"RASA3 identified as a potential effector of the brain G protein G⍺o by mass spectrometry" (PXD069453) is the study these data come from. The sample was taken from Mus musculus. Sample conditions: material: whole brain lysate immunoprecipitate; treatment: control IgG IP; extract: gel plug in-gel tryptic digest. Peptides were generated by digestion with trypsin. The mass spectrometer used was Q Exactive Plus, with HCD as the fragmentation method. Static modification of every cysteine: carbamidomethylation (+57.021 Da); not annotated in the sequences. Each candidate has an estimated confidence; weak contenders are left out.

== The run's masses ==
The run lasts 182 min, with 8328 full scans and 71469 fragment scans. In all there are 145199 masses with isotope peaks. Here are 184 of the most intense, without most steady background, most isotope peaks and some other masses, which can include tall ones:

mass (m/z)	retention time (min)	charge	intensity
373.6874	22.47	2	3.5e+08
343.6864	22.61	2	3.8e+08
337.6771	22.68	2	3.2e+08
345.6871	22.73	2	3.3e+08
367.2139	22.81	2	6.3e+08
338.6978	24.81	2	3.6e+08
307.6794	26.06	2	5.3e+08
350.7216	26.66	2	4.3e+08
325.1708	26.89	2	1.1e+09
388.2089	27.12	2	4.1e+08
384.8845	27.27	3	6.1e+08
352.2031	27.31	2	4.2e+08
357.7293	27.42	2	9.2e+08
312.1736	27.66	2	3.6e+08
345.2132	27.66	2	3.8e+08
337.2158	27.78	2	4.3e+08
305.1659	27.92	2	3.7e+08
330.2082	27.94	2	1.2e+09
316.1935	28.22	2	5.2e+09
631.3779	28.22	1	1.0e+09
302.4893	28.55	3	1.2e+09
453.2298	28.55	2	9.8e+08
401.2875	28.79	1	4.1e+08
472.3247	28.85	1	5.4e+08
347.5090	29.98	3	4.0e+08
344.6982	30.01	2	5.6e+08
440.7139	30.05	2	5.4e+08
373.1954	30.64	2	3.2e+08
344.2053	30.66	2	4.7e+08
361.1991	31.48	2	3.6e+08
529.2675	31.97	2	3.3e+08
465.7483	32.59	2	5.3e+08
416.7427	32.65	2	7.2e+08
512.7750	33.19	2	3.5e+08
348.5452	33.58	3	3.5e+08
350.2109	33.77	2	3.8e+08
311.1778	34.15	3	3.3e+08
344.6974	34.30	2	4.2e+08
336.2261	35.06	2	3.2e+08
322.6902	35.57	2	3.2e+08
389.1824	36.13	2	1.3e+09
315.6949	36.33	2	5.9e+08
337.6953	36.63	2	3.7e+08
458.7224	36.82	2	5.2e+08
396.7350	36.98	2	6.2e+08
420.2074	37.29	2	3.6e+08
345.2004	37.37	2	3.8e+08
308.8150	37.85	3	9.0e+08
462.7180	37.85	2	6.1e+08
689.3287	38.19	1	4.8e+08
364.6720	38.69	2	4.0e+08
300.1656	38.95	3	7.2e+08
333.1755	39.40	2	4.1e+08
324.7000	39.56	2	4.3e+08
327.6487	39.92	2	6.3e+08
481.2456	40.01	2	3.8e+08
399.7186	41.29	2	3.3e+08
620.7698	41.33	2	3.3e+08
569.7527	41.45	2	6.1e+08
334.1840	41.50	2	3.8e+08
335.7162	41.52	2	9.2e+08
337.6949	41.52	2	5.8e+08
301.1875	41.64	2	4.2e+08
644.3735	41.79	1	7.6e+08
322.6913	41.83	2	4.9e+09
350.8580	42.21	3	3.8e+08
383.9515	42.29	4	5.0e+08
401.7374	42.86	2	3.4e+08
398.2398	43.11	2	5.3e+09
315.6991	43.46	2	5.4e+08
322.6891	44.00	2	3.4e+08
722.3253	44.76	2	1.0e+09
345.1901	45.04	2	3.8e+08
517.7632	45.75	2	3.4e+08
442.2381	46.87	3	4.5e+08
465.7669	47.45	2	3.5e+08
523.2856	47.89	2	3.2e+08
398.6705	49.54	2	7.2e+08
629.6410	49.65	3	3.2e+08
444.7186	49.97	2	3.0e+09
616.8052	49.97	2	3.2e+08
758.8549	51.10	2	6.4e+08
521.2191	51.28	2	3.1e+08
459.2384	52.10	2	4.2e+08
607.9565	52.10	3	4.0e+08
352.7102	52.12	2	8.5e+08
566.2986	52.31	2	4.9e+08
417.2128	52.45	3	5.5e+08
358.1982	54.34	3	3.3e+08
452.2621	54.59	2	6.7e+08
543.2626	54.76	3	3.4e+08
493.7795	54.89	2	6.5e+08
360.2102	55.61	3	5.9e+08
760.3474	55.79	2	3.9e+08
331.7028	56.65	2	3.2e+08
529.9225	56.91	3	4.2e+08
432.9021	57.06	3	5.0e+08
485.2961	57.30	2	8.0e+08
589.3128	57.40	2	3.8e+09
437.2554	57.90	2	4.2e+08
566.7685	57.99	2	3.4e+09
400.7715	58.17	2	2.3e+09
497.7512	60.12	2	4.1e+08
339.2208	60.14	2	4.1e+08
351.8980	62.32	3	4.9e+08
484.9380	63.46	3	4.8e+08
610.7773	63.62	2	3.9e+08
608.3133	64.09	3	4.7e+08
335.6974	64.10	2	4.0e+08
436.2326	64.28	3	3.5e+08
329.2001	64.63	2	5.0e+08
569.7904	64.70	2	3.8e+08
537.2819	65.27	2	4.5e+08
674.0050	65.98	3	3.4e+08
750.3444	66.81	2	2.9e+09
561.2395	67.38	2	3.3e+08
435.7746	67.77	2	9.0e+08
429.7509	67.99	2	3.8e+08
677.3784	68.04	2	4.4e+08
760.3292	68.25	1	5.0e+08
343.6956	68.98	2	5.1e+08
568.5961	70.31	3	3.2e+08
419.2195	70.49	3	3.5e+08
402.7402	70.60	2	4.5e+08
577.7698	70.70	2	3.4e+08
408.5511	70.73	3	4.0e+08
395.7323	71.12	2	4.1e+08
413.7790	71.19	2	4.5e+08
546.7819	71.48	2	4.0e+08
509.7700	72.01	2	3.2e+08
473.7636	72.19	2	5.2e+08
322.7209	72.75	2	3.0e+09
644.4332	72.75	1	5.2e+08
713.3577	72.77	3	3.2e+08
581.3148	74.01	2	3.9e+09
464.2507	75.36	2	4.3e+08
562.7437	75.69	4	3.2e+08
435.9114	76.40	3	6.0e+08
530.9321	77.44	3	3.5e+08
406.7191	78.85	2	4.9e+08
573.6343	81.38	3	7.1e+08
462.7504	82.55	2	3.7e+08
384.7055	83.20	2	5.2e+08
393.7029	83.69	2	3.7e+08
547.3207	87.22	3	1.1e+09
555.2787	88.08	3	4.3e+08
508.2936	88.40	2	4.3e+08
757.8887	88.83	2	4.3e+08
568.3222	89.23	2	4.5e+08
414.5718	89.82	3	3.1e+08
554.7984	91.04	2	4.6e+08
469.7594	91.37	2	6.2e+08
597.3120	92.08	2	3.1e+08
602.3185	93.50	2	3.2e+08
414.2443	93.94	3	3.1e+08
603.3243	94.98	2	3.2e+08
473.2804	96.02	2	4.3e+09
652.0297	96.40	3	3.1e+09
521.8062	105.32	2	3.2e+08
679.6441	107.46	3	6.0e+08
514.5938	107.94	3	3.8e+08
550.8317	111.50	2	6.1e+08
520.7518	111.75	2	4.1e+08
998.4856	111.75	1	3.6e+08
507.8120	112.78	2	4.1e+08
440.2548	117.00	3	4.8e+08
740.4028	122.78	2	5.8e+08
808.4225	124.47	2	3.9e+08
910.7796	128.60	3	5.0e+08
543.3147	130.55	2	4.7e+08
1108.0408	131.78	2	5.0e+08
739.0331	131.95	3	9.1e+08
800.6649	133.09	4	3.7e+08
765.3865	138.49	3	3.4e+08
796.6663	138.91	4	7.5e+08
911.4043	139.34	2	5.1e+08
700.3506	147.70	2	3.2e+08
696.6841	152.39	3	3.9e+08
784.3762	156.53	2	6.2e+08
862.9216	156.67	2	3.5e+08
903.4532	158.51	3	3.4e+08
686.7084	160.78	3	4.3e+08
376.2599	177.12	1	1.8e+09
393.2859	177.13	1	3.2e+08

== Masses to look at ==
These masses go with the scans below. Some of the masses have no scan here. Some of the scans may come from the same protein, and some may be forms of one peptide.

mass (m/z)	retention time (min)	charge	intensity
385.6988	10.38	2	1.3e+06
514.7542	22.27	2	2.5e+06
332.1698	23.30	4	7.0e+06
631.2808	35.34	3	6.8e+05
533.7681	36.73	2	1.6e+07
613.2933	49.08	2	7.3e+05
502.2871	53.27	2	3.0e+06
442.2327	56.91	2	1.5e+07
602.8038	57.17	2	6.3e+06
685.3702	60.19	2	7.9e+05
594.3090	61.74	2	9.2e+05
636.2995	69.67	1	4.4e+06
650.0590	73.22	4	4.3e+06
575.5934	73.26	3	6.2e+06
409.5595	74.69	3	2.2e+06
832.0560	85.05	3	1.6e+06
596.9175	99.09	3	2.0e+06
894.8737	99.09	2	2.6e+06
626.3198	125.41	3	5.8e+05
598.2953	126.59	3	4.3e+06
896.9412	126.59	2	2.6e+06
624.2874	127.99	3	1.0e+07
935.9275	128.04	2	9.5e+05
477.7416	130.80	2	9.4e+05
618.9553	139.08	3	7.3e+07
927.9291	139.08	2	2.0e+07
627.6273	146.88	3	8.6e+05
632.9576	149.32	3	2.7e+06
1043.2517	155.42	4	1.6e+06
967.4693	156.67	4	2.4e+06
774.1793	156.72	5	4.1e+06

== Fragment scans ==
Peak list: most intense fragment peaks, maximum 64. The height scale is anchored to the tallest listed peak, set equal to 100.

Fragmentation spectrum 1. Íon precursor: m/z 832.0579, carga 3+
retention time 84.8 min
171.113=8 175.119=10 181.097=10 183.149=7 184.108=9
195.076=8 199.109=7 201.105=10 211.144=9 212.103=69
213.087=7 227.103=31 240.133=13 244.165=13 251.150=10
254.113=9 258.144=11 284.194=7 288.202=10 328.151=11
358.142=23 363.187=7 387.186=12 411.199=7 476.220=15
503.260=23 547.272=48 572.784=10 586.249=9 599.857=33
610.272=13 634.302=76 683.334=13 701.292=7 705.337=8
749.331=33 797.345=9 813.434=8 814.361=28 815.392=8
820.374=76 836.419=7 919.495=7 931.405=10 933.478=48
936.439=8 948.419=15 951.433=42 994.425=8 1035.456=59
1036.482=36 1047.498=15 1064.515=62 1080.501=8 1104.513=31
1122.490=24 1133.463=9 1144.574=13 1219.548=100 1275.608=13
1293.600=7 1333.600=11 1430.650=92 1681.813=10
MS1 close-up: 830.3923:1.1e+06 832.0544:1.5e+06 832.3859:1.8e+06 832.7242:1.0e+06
Peak assignments: 183.149 int(LP-CO); 184.108 int(PN-CO); 199.109 int(PE-CO); 201.105 a(2); 211.144 int(LP); 212.103 int(PN); 227.103 int(PE); 251.150 int(LH); 258.144 y(2)-H2O; 328.151 int(PET); 358.142 b(3); 363.187 y(3); 476.220 b(8)(2+); 547.272 y(5); 572.784 b(10)-NH3(2+); 586.249 int(PSSQAD); 610.272 y(12)(2+); 634.302 y(6); 683.334 int(PETNQL); 701.292 b(6); 749.331 y(7); 797.345 b(7)-NH3; 820.374 y(8); 931.405 y(9)-NH3; 948.419 y(9); 951.433 b(8); 1035.456 y(10); 1047.498 b(9)-NH3; 1064.515 b(9); 1122.490 y(11); 1219.548 y(12); 1275.608 b(11); 1333.600 y(13); 1430.650 y(14)
Rank 1: MPETNQLHLPNPSSQADSPSSEK 99%
From: LIM and calponin homology domains-containing protein 1 (Limch1, Q3UH68)

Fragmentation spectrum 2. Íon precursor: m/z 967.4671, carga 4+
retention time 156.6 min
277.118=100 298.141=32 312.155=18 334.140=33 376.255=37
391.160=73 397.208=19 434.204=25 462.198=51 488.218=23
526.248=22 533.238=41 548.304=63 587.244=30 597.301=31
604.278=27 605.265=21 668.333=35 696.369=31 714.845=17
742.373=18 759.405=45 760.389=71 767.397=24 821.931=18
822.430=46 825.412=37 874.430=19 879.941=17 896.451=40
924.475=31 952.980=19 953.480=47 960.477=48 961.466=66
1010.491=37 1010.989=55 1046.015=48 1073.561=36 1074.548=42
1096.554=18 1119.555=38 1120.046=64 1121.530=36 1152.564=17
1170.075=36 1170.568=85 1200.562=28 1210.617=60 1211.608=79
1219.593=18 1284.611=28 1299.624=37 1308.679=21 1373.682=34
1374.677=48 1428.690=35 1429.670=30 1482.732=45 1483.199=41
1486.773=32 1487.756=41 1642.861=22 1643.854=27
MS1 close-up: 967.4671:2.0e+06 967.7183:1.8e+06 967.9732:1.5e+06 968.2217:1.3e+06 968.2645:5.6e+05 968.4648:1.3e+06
Peak assignments: 277.118 b(2); 298.141 int(PEA); 334.140 int(FAD); 376.255 y(3); 391.160 b(3); 397.208 int(PEAV); 434.204 a(4); 462.198 b(4); 533.238 b(5); 548.304 y(5); 587.244 b(6)-NH3; 597.301 y(11)-H2O(2+); 604.278 b(6); 714.845 b(14)(2+); 742.373 y(7)-H2O; 760.389 y(7); 822.430 y(15)(2+); 874.430 y(8); 879.941 y(16)(2+); 953.480 y(17)(2+); 961.466 y(9); 1010.989 y(18)(2+); 1046.015 b(20)-H2O(2+); 1074.548 y(10); 1120.046 y(20)(2+); 1170.568 y(21)(2+); 1200.562 b(12); 1211.608 y(11); 1284.611 y(23)(2+); 1299.624 b(13); 1374.677 y(12); 1428.690 b(14); 1482.732 y(27)(2+); 1487.756 y(13); 1643.854 y(15)
Rank 1: FENAAAGNKPEAVEVTFADFDGVLYHISNPN(deam)GDKTK 95%
From: Actin-related protein 2/3 complex subunit 2 (Arpc2, Q9CVB6)

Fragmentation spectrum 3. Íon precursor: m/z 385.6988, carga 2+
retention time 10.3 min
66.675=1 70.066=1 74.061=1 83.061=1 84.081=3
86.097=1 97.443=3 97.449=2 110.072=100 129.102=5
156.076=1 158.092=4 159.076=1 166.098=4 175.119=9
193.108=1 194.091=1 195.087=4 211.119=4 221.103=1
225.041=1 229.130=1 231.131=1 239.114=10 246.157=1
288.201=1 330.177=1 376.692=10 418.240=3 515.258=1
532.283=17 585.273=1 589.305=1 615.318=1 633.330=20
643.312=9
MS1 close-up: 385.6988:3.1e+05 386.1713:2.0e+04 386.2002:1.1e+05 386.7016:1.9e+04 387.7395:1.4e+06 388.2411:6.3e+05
Peak assignments: 74.061 imm(T); 110.072 imm(H); 158.092 y(1)-NH3; 175.119 y(1); 211.119 a(2); 221.103 b(2)-H2O; 229.130 y(2)-NH3; 239.114 b(2); 246.157 y(2); 330.177 y(3)-NH3; 376.692 precursor-H2O(2+); 418.240 y(4); 515.258 y(5)-NH3; 532.283 y(5); 615.318 y(6)-H2O; 633.330 y(6)
Rank 1: HTNATAR 99%
From: Actin-related protein 2/3 complex subunit 2 (Arpc2, Q9CVB6)

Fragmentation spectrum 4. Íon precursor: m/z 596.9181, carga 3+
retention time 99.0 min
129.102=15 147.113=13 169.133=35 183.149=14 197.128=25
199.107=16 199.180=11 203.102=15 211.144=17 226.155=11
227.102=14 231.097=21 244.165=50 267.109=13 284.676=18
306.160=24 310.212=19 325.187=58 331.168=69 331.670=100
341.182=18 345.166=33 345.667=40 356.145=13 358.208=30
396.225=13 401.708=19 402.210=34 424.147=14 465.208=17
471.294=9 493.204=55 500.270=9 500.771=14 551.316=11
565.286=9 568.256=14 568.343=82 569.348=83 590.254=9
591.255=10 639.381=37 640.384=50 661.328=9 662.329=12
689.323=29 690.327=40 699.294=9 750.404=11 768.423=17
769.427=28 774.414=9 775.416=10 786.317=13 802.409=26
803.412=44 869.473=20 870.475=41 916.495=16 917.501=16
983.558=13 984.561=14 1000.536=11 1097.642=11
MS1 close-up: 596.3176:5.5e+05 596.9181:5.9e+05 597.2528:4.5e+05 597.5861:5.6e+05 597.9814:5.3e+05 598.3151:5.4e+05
Peak assignments: 199.107 b(2); 306.160 y(2); 568.256 y(4); 699.294 y(5); 786.317 y(6)
Rank 1: TPVSDDAESTSMFDMR 90%
From: LIM and calponin homology domains-containing protein 1 (Limch1, Q3UH68)

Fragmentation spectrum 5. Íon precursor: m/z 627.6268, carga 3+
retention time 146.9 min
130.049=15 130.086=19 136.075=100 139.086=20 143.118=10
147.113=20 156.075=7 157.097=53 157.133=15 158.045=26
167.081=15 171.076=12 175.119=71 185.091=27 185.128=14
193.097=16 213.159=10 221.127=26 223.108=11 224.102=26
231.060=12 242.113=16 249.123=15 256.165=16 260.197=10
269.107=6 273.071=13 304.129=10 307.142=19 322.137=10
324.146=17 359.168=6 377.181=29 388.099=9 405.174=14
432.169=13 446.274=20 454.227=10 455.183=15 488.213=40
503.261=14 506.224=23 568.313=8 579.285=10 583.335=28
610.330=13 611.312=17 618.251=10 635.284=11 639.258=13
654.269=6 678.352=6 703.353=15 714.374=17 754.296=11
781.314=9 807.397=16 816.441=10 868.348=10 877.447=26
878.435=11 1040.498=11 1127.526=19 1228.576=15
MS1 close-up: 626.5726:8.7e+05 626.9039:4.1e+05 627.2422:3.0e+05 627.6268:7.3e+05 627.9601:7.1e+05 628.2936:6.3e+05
Peak assignments: 130.086 y(1)-NH3; 136.075 imm(Y); 147.113 y(1); 157.097 a(2); 167.081 b(2)-H2O; 185.091 b(2); 224.102 b(3)-H2O; 242.113 b(3); 304.129 int(GYT-H2O); 322.137 int(GYT); 377.181 a(4); 405.174 b(4); 488.213 b(5)-H2O; 506.224 b(5); 635.284 b(6)-H2O; 877.447 y(6); 1040.498 y(7); 1127.526 y(8); 1228.576 y(9)
Rank 1: (+26)-ASGYTFTSYWMQWVK 90%
From: V303-D-J-C mu protein (V303-D-J-C mu, Q924P9)

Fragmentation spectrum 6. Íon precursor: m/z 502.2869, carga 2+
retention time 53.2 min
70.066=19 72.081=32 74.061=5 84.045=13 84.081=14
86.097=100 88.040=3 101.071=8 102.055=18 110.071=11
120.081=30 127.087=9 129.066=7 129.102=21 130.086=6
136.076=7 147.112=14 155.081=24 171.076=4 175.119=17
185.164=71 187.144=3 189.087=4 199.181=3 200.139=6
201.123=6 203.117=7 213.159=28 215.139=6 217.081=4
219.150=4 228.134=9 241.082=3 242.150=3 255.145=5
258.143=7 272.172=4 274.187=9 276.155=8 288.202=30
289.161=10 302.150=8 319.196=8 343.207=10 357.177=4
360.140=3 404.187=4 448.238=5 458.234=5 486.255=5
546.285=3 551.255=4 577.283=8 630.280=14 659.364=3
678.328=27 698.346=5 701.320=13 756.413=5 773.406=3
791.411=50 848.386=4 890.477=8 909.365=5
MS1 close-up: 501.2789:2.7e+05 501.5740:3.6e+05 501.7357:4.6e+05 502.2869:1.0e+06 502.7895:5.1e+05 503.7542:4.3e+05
Peak assignments: 72.081 imm(V); 74.061 imm(T); 84.045 imm(E-H2O); 84.081 imm(K-NH3); 86.097 imm(L/I); 102.055 imm(E); 129.102 y(1)-H2O; 130.086 y(1)-NH3; 147.112 y(1); 185.164 a(2); 187.144 int(IT-CO); 200.139 y(2)-H2O; 201.123 y(2)-NH3; 213.159 b(2); 215.139 int(IT); 319.196 y(3); 360.140 int(TEE); 448.238 y(4); 577.283 y(5); 678.328 y(6); 773.406 y(7)-H2O; 791.411 y(7); 890.477 y(8)
Rank 1: LVITEETAK 99%
From: Phenylalanine--tRNA ligase beta subunit (Farsb, Q9WUA2)

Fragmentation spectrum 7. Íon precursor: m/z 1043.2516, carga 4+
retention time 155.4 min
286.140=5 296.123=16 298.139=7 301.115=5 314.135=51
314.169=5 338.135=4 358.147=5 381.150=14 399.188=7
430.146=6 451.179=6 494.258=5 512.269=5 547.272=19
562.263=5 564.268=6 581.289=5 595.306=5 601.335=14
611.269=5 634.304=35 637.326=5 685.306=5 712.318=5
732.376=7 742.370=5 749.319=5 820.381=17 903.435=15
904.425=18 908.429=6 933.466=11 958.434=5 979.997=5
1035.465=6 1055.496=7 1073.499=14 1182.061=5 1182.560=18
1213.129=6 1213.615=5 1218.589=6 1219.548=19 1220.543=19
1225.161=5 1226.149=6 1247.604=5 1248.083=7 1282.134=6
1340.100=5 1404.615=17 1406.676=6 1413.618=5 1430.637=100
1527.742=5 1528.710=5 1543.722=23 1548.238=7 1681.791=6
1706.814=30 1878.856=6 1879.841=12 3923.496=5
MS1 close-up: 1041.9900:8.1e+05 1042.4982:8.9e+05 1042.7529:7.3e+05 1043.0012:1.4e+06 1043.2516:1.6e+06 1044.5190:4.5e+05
Peak assignments: 286.140 a(3); 296.123 b(3)-H2O; 298.139 int(PEA); 314.135 b(3); 399.188 int(PEAT); 512.269 int(PEATL); 547.272 y(5); 601.335 int(PFLDK); 611.269 b(6); 634.304 y(6); 712.318 b(7); 732.376 int(PFLDKM); 749.319 y(7); 820.381 y(8); 908.429 b(9)-H2O; 1035.465 y(10); 1055.496 b(10)-H2O; 1073.499 b(10); 1182.560 y(22)(2+); 1219.548 y(12); 1220.543 y(12) M+1; 1248.083 y(23)(2+); 1413.618 y(14)-NH3; 1430.637 y(14); 1527.742 b(14)-H2O; 1543.722 y(15); 1548.238 y(28)(2+)
Rank 1: SPEPEATLTFPFLDKMPETN(deam)QLHLPNPSSQADSPSSEK via the M+2 peak 70%; or SPEPEATLTFPFLDKMPETNQ(deam)LHLPNPSSQADSPSSEK via the M+2 peak 20%; or anything else 10%
From: LIM and calponin homology domains-containing protein 1 (Limch1, Q3UH68)

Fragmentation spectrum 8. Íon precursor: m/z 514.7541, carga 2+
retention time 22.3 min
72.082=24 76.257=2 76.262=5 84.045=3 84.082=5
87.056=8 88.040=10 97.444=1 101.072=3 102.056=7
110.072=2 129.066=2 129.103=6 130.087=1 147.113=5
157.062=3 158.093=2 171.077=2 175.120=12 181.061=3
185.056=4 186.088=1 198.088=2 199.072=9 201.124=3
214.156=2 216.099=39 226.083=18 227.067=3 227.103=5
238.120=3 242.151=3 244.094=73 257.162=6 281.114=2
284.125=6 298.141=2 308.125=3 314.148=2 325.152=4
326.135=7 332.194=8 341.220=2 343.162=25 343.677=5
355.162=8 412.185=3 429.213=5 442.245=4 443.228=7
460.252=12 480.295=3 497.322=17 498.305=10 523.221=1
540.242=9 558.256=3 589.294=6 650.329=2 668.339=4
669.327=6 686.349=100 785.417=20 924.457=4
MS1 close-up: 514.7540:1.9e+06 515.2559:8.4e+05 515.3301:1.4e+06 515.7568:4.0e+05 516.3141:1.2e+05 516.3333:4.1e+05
Peak assignments: 72.082 imm(V); 84.045 imm(E-H2O); 84.082 imm(K-NH3); 87.056 a(1); 101.072 imm(Q); 102.056 imm(E); 129.103 y(1)-H2O; 130.087 y(1)-NH3; 147.113 y(1); 158.093 int(QG-CO); 186.088 int(QG); 216.099 a(2); 226.083 b(2)-H2O; 227.067 b(2)-NH3; 227.103 int(PE); 244.094 b(2); 257.162 y(2)-H2O; 314.148 int(QGQ); 325.152 b(3)-H2O; 326.135 b(3)-NH3; 332.194 y(3); 343.162 b(3); 343.677 y(6)(2+); 355.162 int(PEQ); 412.185 int(PEQG); 442.245 y(4)-H2O; 443.228 y(4)-NH3; 460.252 y(4); 540.242 int(PEQGQ); 589.294 y(5); 668.339 y(6)-H2O; 669.327 y(6)-NH3; 686.349 y(6); 785.417 y(7)
Rank 1: NEVPEQGQK 99%
From: LIM and calponin homology domains-containing protein 1 (Limch1, Q3UH68)

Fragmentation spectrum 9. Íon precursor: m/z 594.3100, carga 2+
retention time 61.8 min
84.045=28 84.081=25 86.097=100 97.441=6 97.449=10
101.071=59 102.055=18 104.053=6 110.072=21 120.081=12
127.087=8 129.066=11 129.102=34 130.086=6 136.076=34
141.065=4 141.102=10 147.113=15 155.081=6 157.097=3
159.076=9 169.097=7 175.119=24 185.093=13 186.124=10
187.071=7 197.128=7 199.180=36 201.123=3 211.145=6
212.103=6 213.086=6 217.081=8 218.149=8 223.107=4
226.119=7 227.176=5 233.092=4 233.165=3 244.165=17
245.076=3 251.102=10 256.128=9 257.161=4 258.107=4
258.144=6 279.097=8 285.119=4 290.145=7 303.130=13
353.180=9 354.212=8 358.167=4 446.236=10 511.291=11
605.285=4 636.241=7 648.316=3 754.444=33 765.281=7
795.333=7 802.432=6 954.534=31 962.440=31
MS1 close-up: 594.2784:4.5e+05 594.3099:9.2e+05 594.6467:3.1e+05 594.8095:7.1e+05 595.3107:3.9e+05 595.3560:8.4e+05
Peak assignments: 84.045 imm(Q-NH3); 84.081 imm(K-NH3); 101.071 imm(Q); 104.053 imm(M); 129.102 y(1)-H2O; 130.086 y(1)-NH3; 147.113 y(1); 244.165 y(2); 285.119 b(3)-H2O; 303.130 b(3); 754.444 y(8)
Rank 1: SSQMPASVGVPK 90%
From: PDZ domain-containing protein 2 (Pdzd2, E9Q1M1)

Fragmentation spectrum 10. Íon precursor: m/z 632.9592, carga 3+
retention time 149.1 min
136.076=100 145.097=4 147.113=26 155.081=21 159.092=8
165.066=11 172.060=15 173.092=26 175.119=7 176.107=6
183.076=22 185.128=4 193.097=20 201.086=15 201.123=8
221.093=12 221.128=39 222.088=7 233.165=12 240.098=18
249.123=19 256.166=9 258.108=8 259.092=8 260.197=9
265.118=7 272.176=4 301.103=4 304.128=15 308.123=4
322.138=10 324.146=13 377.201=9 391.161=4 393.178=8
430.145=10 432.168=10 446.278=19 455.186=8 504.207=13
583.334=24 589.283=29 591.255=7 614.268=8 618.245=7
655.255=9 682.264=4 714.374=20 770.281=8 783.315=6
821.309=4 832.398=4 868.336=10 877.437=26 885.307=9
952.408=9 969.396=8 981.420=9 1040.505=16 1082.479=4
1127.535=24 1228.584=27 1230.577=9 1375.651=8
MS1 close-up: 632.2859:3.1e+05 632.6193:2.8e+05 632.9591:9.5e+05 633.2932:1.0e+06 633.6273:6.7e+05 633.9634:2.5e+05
Relative to scan 5, the neutral mass is about 16.00 Da heavier. The peaks in common include that scan's y(1), y(6), y(7), y(8) and y(9). Moved by the same mass: that scan's b(2) to 201.086, b(3) to 258.108.
Peak assignments: 136.076 imm(Y); 147.113 y(1); 159.092 imm(W); 173.092 a(2); 183.076 b(2)-H2O; 201.086 b(2); 240.098 b(3)-H2O; 258.108 b(3); 304.128 int(GYT-H2O); 308.123 int(SGY); 322.138 int(GYT); 504.207 b(5)-H2O; 877.437 y(6); 1040.505 y(7); 1127.535 y(8); 1228.584 y(9); 1375.651 y(10)
Rank 1: (ac)-ASGYTFTSYWMQWVK 85%; or anything else 15%
From: V303-D-J-C mu protein (V303-D-J-C mu, Q924P9)

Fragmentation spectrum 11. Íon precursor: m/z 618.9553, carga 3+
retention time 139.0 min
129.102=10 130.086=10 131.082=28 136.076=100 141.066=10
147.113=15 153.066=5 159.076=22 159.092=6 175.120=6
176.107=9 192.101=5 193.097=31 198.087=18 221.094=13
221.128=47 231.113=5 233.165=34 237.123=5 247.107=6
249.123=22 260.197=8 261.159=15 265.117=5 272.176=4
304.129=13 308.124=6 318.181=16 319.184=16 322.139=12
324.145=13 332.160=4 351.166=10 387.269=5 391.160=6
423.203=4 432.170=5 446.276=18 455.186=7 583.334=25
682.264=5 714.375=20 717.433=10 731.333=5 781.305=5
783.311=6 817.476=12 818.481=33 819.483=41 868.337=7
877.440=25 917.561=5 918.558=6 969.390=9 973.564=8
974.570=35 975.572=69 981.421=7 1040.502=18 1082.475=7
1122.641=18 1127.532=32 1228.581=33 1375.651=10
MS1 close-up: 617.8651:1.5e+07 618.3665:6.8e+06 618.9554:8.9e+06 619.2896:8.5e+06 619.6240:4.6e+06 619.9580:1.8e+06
Against scan 5, this peptide measures about 26.01 Da lighter. Recurring here: scan 5's y(1), y(6), y(7), y(8) and y(9). Moved by the same mass: scan 5's b(2) to 159.076.
Peak assignments: 129.102 y(1)-H2O; 130.086 y(1)-NH3; 131.082 a(2); 136.076 imm(Y); 141.066 b(2)-H2O; 147.113 y(1); 159.076 b(2); 159.092 imm(W); 198.087 b(3)-H2O; 304.129 int(GYT-H2O); 308.124 int(SGY); 322.139 int(GYT); 877.440 y(6); 1040.502 y(7); 1127.532 y(8); 1228.581 y(9); 1375.651 y(10)
Rank 1: ASGYTFTSYWMQWVK 99%
From: V303-D-J-C mu protein (V303-D-J-C mu, Q924P9)

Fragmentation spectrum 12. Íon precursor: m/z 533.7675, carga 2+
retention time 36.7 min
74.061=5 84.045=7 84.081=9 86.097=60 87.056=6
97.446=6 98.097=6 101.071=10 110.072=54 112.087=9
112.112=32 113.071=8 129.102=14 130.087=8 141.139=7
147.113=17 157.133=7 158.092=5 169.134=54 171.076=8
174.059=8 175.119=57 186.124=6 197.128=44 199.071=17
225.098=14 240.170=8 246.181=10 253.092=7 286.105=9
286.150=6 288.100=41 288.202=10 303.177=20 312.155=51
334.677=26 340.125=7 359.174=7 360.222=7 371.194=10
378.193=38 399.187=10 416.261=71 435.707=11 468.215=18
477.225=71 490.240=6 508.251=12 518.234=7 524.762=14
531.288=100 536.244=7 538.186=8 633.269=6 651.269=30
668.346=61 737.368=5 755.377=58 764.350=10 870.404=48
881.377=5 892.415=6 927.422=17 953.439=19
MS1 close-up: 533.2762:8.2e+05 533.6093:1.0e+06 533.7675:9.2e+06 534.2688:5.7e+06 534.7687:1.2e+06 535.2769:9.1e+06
Peak assignments: -
Rank 1: unassigned

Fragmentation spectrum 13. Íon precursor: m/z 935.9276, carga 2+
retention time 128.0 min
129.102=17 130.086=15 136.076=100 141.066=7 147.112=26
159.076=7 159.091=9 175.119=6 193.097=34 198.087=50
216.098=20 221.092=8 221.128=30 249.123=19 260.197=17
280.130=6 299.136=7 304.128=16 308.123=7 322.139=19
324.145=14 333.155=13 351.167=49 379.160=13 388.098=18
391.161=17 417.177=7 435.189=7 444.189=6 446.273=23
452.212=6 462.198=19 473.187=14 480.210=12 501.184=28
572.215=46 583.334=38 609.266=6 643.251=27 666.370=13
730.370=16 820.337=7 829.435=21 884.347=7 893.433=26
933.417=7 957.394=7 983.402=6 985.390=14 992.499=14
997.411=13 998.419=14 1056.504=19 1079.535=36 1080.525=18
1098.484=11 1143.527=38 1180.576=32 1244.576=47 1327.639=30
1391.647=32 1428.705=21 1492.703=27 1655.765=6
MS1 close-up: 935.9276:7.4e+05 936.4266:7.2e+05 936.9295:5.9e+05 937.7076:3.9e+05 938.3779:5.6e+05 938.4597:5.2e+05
Compared with scan 11, this peptide measures about 16.00 Da heavier. The peaks in common include that scan's b(2) and y(1). Moved by the same mass: that scan's y(6) to 893.433, y(7) to 1056.504, y(8) to 1143.527, y(9) to 1244.576, y(10) to 1391.647.
Peak assignments: 129.102 y(1)-H2O; 130.086 y(1)-NH3; 136.076 imm(Y); 141.066 b(2)-H2O; 147.112 y(1); 159.076 b(2); 159.091 imm(W); 198.087 b(3)-H2O; 216.098 b(3); 304.128 int(GYT-H2O); 308.123 int(SGY); 322.139 int(GYT); 351.167 a(4); 379.160 b(4); 452.212 a(5); 462.198 b(5)-H2O; 480.210 b(5); 609.266 b(6)-H2O; 829.435 y(6)-CH4SO; 893.433 y(6); 992.499 y(7)-CH4SO; 1056.504 y(7); 1079.535 y(8)-CH4SO; 1143.527 y(8); 1180.576 y(9)-CH4SO; 1244.576 y(9); 1327.639 y(10)-CH4SO; 1391.647 y(10); 1492.703 y(11); 1655.765 y(12)
Rank 1: ASGYTFTSYWM(ox)QWVK 99%
From: V303-D-J-C mu protein (V303-D-J-C mu, Q924P9)

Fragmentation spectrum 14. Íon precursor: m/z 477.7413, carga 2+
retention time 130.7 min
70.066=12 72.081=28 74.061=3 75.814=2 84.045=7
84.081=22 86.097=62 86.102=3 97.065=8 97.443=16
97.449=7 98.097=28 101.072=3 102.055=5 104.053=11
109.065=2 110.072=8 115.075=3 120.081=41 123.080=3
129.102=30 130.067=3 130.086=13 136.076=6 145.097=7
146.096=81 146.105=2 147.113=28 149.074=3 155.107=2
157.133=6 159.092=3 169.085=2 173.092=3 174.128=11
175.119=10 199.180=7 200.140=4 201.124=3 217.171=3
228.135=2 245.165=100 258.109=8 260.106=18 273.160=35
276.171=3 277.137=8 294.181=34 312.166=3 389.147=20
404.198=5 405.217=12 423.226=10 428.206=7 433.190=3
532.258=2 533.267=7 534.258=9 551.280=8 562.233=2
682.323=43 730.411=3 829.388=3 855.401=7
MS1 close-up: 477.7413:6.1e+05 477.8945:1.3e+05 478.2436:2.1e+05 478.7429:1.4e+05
Peak assignments: 72.081 imm(V); 84.045 imm(E-H2O); 84.081 imm(K-NH3); 98.097 a(1); 101.072 imm(Q); 102.055 imm(E); 104.053 imm(M); 120.081 imm(F); 129.102 y(1)-H2O; 130.086 y(1)-NH3; 147.113 y(1); 245.165 a(2); 258.109 int(QE); 260.106 int(MQ); 273.160 b(2); 276.171 y(2)-H2O; 294.181 y(2); 389.147 int(MQE); 404.198 b(3); 405.217 y(3)-H2O; 423.226 y(3); 532.258 b(4); 533.267 y(4)-H2O; 534.258 y(4)-NH3; 551.280 y(4); 682.323 y(5); 829.388 y(6)
Rank 1: (+26)-VFMQEFK 85%; or anything else 15%
From: Actin-related protein 2/3 complex subunit 2 (Arpc2, Q9CVB6)

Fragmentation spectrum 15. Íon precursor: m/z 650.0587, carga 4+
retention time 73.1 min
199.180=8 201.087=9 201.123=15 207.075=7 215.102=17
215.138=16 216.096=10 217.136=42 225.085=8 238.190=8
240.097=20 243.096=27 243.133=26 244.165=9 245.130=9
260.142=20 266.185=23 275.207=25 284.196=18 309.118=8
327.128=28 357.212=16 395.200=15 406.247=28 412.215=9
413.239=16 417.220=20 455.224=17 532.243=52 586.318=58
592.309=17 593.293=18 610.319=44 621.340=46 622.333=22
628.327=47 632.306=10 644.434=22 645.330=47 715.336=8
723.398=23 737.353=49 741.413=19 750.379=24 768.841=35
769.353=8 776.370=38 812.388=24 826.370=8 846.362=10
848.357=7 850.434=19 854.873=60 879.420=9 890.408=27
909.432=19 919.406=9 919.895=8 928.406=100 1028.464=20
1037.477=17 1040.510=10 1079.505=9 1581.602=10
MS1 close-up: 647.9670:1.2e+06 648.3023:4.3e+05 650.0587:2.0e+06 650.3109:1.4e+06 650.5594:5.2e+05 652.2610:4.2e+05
Peak assignments: -
Rank 1: none found

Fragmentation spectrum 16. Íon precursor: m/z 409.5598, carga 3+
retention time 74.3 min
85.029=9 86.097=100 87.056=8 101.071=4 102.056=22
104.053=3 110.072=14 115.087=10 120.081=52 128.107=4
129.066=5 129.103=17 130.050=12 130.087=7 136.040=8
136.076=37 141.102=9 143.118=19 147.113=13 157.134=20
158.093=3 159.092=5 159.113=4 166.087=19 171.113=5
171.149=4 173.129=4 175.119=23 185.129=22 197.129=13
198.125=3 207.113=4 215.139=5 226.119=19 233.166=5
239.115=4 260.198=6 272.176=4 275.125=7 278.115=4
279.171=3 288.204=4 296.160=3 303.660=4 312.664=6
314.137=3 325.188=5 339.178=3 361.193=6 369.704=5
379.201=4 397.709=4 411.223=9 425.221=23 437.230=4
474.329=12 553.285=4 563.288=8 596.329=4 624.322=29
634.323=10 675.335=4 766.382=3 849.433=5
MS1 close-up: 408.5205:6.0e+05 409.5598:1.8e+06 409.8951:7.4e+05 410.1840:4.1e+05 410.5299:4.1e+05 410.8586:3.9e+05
Peak assignments: 86.097 imm(L/I); 101.071 imm(Q); 110.072 imm(H); 120.081 imm(F); 158.093 b(3)(2+); 166.087 y(1); 279.171 y(2); 303.660 b(6)-H2O(2+); 312.664 b(6)(2+); 325.188 int(PQV); 361.193 b(7)(2+); 425.221 b(8)(2+); 553.285 b(5); 596.329 a(6); 624.322 b(6); 849.433 b(8)
Rank 1: RASHTAPQVLF 99%
From: Actin-related protein 2/3 complex subunit 2 (Arpc2, Q9CVB6)

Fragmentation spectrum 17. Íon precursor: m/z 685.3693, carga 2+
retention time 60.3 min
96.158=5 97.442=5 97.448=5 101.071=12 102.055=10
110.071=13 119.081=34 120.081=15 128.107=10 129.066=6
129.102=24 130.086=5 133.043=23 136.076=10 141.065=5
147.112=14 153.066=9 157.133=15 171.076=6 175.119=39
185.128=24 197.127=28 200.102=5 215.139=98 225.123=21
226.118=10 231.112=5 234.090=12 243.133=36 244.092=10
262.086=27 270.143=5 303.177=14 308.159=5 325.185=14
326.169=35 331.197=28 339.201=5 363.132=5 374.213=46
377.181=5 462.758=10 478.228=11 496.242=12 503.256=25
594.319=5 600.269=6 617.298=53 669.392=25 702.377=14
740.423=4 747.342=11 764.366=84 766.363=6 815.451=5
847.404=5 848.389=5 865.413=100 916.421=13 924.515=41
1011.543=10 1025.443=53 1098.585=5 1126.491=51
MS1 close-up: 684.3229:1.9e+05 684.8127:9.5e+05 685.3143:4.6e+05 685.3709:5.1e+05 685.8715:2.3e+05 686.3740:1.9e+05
Peak assignments: 101.071 imm(Q); 129.102 y(1)-H2O; 130.086 y(1)-NH3; 147.112 y(1); 157.133 a(2); 185.128 b(2); 331.197 y(3); 462.758 y(9)(2+); 669.392 y(6); 740.423 y(7); 924.515 y(9); 1011.543 y(10); 1098.585 y(11)
Rank 1: LASSSPSAPQLPSK 90%
From: PDZ domain-containing protein 2 (Pdzd2, E9Q1M1)
Further peaks fit a co-eluting peptide: ELTCTFNEAQR/2 at m/z 684.81, with 175.119 y(1); 243.133 b(2); 303.177 y(2); 374.213 y(3); 503.256 y(4); 617.298 y(5); 764.366 y(6); 865.413 y(7); 1025.443 y(8); 1126.491 y(9)

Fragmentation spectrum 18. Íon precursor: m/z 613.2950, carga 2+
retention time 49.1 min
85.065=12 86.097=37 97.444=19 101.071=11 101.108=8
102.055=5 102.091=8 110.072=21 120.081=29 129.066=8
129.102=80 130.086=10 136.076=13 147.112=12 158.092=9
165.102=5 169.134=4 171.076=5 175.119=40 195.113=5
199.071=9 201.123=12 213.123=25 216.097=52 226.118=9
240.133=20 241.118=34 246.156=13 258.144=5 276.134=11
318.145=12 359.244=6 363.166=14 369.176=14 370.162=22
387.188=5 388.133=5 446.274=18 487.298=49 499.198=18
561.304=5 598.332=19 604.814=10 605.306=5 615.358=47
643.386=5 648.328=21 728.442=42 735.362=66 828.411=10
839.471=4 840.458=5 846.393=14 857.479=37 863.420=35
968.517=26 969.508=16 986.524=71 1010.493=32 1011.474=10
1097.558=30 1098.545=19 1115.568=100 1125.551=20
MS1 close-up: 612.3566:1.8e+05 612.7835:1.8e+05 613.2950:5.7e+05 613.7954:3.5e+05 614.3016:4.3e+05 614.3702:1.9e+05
Peak assignments: 86.097 imm(L/I); 101.071 imm(Q); 120.081 imm(F); 158.092 y(1)-NH3; 175.119 y(1); 199.071 b(2)-NH3; 216.097 b(2); 246.156 y(2); 359.244 y(3); 363.166 b(3); 387.188 int(DSLA); 446.274 y(4); 561.304 y(5); 648.328 y(6); 735.362 y(7); 846.393 y(8)-NH3; 863.420 y(8); 1010.493 y(9)
Rank 1: TNFQSSDSLAR 99%
From: PDZ domain-containing protein 2 (Pdzd2, E9Q1M1)

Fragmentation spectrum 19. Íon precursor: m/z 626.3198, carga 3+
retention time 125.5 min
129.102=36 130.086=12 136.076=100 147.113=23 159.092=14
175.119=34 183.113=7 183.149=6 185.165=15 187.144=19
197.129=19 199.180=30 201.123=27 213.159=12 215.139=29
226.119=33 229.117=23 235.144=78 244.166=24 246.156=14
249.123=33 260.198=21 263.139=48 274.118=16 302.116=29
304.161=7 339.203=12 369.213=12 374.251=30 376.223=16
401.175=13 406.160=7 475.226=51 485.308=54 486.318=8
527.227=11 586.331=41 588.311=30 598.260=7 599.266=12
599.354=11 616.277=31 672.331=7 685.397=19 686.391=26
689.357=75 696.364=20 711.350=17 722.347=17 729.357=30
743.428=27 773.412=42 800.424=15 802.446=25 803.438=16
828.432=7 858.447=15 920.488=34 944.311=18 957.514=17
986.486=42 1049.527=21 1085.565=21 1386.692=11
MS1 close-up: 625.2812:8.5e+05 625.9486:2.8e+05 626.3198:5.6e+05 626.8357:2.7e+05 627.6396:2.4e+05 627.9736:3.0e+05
Peak assignments: 129.102 y(1)-H2O; 130.086 y(1)-NH3; 147.113 y(1); 260.198 y(2); 339.203 int(PQL); 369.213 int(PTVA); 485.308 y(4); 527.227 b(5)-H2O; 598.260 b(6)-H2O; 599.354 y(5); 616.277 b(6); 686.391 y(6); 711.350 b(7)-H2O; 729.357 b(7); 773.412 y(7); 828.432 b(8); 920.488 y(8); 1049.527 y(9)
Rank 1: CSPTVALVEFSSNPQLK 99%
From: LIM and calponin homology domains-containing protein 1 (Limch1, Q3UH68)

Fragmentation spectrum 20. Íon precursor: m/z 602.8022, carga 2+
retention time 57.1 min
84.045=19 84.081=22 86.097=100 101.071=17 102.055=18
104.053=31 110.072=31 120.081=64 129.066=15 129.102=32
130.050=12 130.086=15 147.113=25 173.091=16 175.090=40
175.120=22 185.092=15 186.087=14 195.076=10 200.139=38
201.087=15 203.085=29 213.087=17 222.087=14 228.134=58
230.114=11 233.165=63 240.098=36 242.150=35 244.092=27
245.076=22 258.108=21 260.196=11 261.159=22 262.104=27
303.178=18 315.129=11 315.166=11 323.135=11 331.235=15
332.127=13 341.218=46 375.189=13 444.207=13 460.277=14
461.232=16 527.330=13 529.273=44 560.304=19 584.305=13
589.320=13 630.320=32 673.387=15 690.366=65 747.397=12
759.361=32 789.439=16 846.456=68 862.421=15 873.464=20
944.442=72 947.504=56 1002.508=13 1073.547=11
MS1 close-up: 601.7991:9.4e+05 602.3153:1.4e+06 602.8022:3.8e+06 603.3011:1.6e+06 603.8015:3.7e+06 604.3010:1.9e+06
Peak assignments: 84.045 imm(E-H2O); 86.097 imm(L/I); 101.071 imm(Q); 102.055 imm(E); 120.081 imm(F); 175.120 y(1); 233.165 a(2); 261.159 b(2); 303.178 y(2); 315.129 int(GQE); 529.273 y(4); 630.320 y(5); 759.361 y(6); 944.442 y(8)
Rank 1: LFGQETPEQR 99%
From: Sorting nexin-4 (Snx4, Q91YJ2)

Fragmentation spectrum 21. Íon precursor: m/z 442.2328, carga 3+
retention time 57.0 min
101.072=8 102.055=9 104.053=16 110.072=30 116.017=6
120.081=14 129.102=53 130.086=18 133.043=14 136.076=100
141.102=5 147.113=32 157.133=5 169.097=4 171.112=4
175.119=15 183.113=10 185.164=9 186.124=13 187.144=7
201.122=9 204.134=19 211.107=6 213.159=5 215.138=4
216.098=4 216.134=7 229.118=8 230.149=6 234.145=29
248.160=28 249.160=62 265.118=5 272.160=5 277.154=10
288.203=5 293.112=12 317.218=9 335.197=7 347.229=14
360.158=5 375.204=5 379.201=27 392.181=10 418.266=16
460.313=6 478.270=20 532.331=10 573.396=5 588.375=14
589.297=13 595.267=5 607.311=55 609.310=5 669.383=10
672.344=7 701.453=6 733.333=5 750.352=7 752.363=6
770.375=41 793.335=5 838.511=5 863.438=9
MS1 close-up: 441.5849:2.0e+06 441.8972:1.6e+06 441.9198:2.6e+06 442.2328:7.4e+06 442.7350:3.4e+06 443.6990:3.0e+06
Peak assignments: 129.102 y(1)-H2O; 130.086 y(1)-NH3; 133.043 imm(C(cam)); 147.113 y(1); 186.124 y(2)-H2O; 201.122 y(4)-NH3(2+); 204.134 y(2); 317.218 y(3); 418.266 y(4); 588.375 y(6); 793.335 b(7)
Rank 1: KLCSSCGLTLGK via the M+1 peak 90%
From: LIM and calponin homology domains-containing protein 1 (Limch1, Q3UH68)

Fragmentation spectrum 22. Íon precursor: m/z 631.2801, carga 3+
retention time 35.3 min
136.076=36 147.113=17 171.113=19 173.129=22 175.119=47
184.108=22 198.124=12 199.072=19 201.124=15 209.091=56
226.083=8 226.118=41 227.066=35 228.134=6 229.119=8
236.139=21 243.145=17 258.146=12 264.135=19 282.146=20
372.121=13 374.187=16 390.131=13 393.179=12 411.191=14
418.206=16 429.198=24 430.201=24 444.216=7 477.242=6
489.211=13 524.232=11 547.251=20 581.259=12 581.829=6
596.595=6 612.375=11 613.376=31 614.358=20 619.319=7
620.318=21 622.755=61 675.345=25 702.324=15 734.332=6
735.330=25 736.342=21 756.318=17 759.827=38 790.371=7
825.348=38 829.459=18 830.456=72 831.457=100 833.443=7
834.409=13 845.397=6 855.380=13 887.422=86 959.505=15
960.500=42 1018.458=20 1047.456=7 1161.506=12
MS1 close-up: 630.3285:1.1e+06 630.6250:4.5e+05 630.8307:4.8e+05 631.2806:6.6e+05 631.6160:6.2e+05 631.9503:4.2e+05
Peak assignments: 175.119 y(1); 226.118 b(2)-NH3; 243.145 b(2); 374.187 b(3); 418.206 y(3); 444.216 y(7)(2+); 489.211 b(4); 524.232 y(8)(2+); 547.251 y(4); 581.259 y(9)(2+); 675.345 y(5); 702.324 y(11)(2+); 759.827 y(12)(2+); 790.371 y(6); 825.348 y(13)(2+); 845.397 b(7); 887.422 y(7); 1047.456 y(8); 1161.506 y(9)
Rank 1: NKMDLENCPDKENER 99%
From: LIM and calponin homology domains-containing protein 1 (Limch1, Q3UH68)

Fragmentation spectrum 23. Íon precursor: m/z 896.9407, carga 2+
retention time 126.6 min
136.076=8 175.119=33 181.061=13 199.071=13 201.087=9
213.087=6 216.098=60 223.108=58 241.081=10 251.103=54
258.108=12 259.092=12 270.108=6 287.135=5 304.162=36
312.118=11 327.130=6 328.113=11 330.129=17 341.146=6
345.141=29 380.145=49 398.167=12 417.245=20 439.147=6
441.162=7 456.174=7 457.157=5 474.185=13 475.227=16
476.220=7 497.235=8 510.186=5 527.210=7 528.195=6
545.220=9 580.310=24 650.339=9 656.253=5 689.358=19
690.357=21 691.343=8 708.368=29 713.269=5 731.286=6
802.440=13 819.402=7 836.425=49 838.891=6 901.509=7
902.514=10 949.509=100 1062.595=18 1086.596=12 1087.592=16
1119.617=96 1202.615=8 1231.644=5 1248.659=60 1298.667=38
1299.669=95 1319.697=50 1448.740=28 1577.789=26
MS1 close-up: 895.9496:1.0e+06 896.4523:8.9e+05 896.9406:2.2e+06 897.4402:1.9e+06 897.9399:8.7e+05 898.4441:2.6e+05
Peak assignments: 136.076 imm(Y); 175.119 y(1); 199.071 b(2)-NH3; 201.087 int(EA); 216.098 b(2); 241.081 int(EE-H2O); 258.108 int(QE); 259.092 int(EE); 287.135 y(2)-NH3; 304.162 y(2); 312.118 int(EEA-H2O); 327.130 b(3)-H2O; 328.113 b(3)-NH3; 330.129 int(EEA); 345.141 b(3); 417.245 y(3); 456.174 b(4)-H2O; 457.157 b(4)-NH3; 474.185 b(4); 527.210 b(5)-H2O; 528.195 b(5)-NH3; 545.220 b(5); 580.310 y(4); 656.253 b(6)-H2O; 690.357 y(5)-H2O; 691.343 y(5)-NH3; 708.368 y(5); 713.269 b(7)-H2O; 731.286 b(7); 819.402 y(6)-NH3; 836.425 y(6); 949.509 y(7); 1062.595 y(8); 1119.617 y(9); 1248.659 y(10); 1319.697 y(11); 1448.740 y(12); 1577.789 y(13)
Rank 1: SQEEAEGILQQYIER 99%
From: LIM and calponin homology domains-containing protein 1 (Limch1, Q3UH68)

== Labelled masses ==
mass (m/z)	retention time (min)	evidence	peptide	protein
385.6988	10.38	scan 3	HTNATAR	Arpc2
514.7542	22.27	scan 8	NEVPEQGQK	Limch1
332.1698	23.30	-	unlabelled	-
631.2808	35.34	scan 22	NKMDLENCPDKENER	Limch1
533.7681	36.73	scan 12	unlabelled	-
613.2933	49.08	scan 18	TNFQSSDSLAR	Pdzd2
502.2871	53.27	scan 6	LVITEETAK	Farsb
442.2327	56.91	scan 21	KLCSSCGLTLGK via the M+1 peak	Limch1
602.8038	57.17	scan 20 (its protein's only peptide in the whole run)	LFGQETPEQR	Snx4 (rests on one peptide)
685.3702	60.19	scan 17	LASSSPSAPQLPSK	Pdzd2
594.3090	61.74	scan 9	SSQMPASVGVPK	Pdzd2
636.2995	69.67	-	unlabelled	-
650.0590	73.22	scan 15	unlabelled	-
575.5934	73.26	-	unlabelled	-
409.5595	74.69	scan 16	RASHTAPQVLF	Arpc2
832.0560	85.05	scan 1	MPETNQLHLPNPSSQADSPSSEK	Limch1
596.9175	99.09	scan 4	TPVSDDAESTSMFDMR	Limch1
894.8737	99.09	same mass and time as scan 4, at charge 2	TPVSDDAESTSMFDMR	Limch1
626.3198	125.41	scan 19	CSPTVALVEFSSNPQLK	Limch1
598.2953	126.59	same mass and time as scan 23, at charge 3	SQEEAEGILQQYIER	Limch1
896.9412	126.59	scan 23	SQEEAEGILQQYIER	Limch1
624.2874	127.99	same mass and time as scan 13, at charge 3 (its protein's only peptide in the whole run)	ASGYTFTSYWM(ox)QWVK	V303-D-J-C mu (rests on one peptide)
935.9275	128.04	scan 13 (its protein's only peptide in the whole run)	ASGYTFTSYWM(ox)QWVK	V303-D-J-C mu (rests on one peptide)
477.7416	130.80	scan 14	(+26)-VFMQEFK	Arpc2
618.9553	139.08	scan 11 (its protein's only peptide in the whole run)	ASGYTFTSYWMQWVK	V303-D-J-C mu (rests on one peptide)
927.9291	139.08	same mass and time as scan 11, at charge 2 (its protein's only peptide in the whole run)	ASGYTFTSYWMQWVK	V303-D-J-C mu (rests on one peptide)
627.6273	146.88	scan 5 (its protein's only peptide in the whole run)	(+26)-ASGYTFTSYWMQWVK	V303-D-J-C mu (rests on one peptide)
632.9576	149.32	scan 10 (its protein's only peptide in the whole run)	(ac)-ASGYTFTSYWMQWVK	V303-D-J-C mu (rests on one peptide)
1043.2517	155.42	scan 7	SPEPEATLTFPFLDKMPETN(deam)QLHLPNPSSQADSPSSEK via the M+2 peak (uncertain)	Limch1
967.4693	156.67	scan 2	FENAAAGNKPEAVEVTFADFDGVLYHISNPN(deam)GDKTK	Arpc2
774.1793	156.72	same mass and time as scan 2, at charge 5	FENAAAGNKPEAVEVTFADFDGVLYHISNPN(deam)GDKTK	Arpc2

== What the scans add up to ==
- Scans 1, 4, 7, 8, 19, 21, 22 and 23: 8 peptides of LIM and calponin homology domains-containing protein 1 (Limch1, Q3UH68). These scans cover residues 317-332, 435-449, 671-696, 719-756, 856-870 and 985-996 of its 1057 residues.
- Scans 2, 3, 14 and 16: 4 peptides of Actin-related protein 2/3 complex subunit 2 (Arpc2, Q9CVB6). These scans cover residues 19-54, 180-186, 190-200 and 231-237 of its 300 residues.
- Scans 9, 17 and 18: 3 peptides of PDZ domain-containing protein 2 (Pdzd2, E9Q1M1). These scans cover residues 316-326, 2117-2130 and 2139-2150 of its 2796 residues.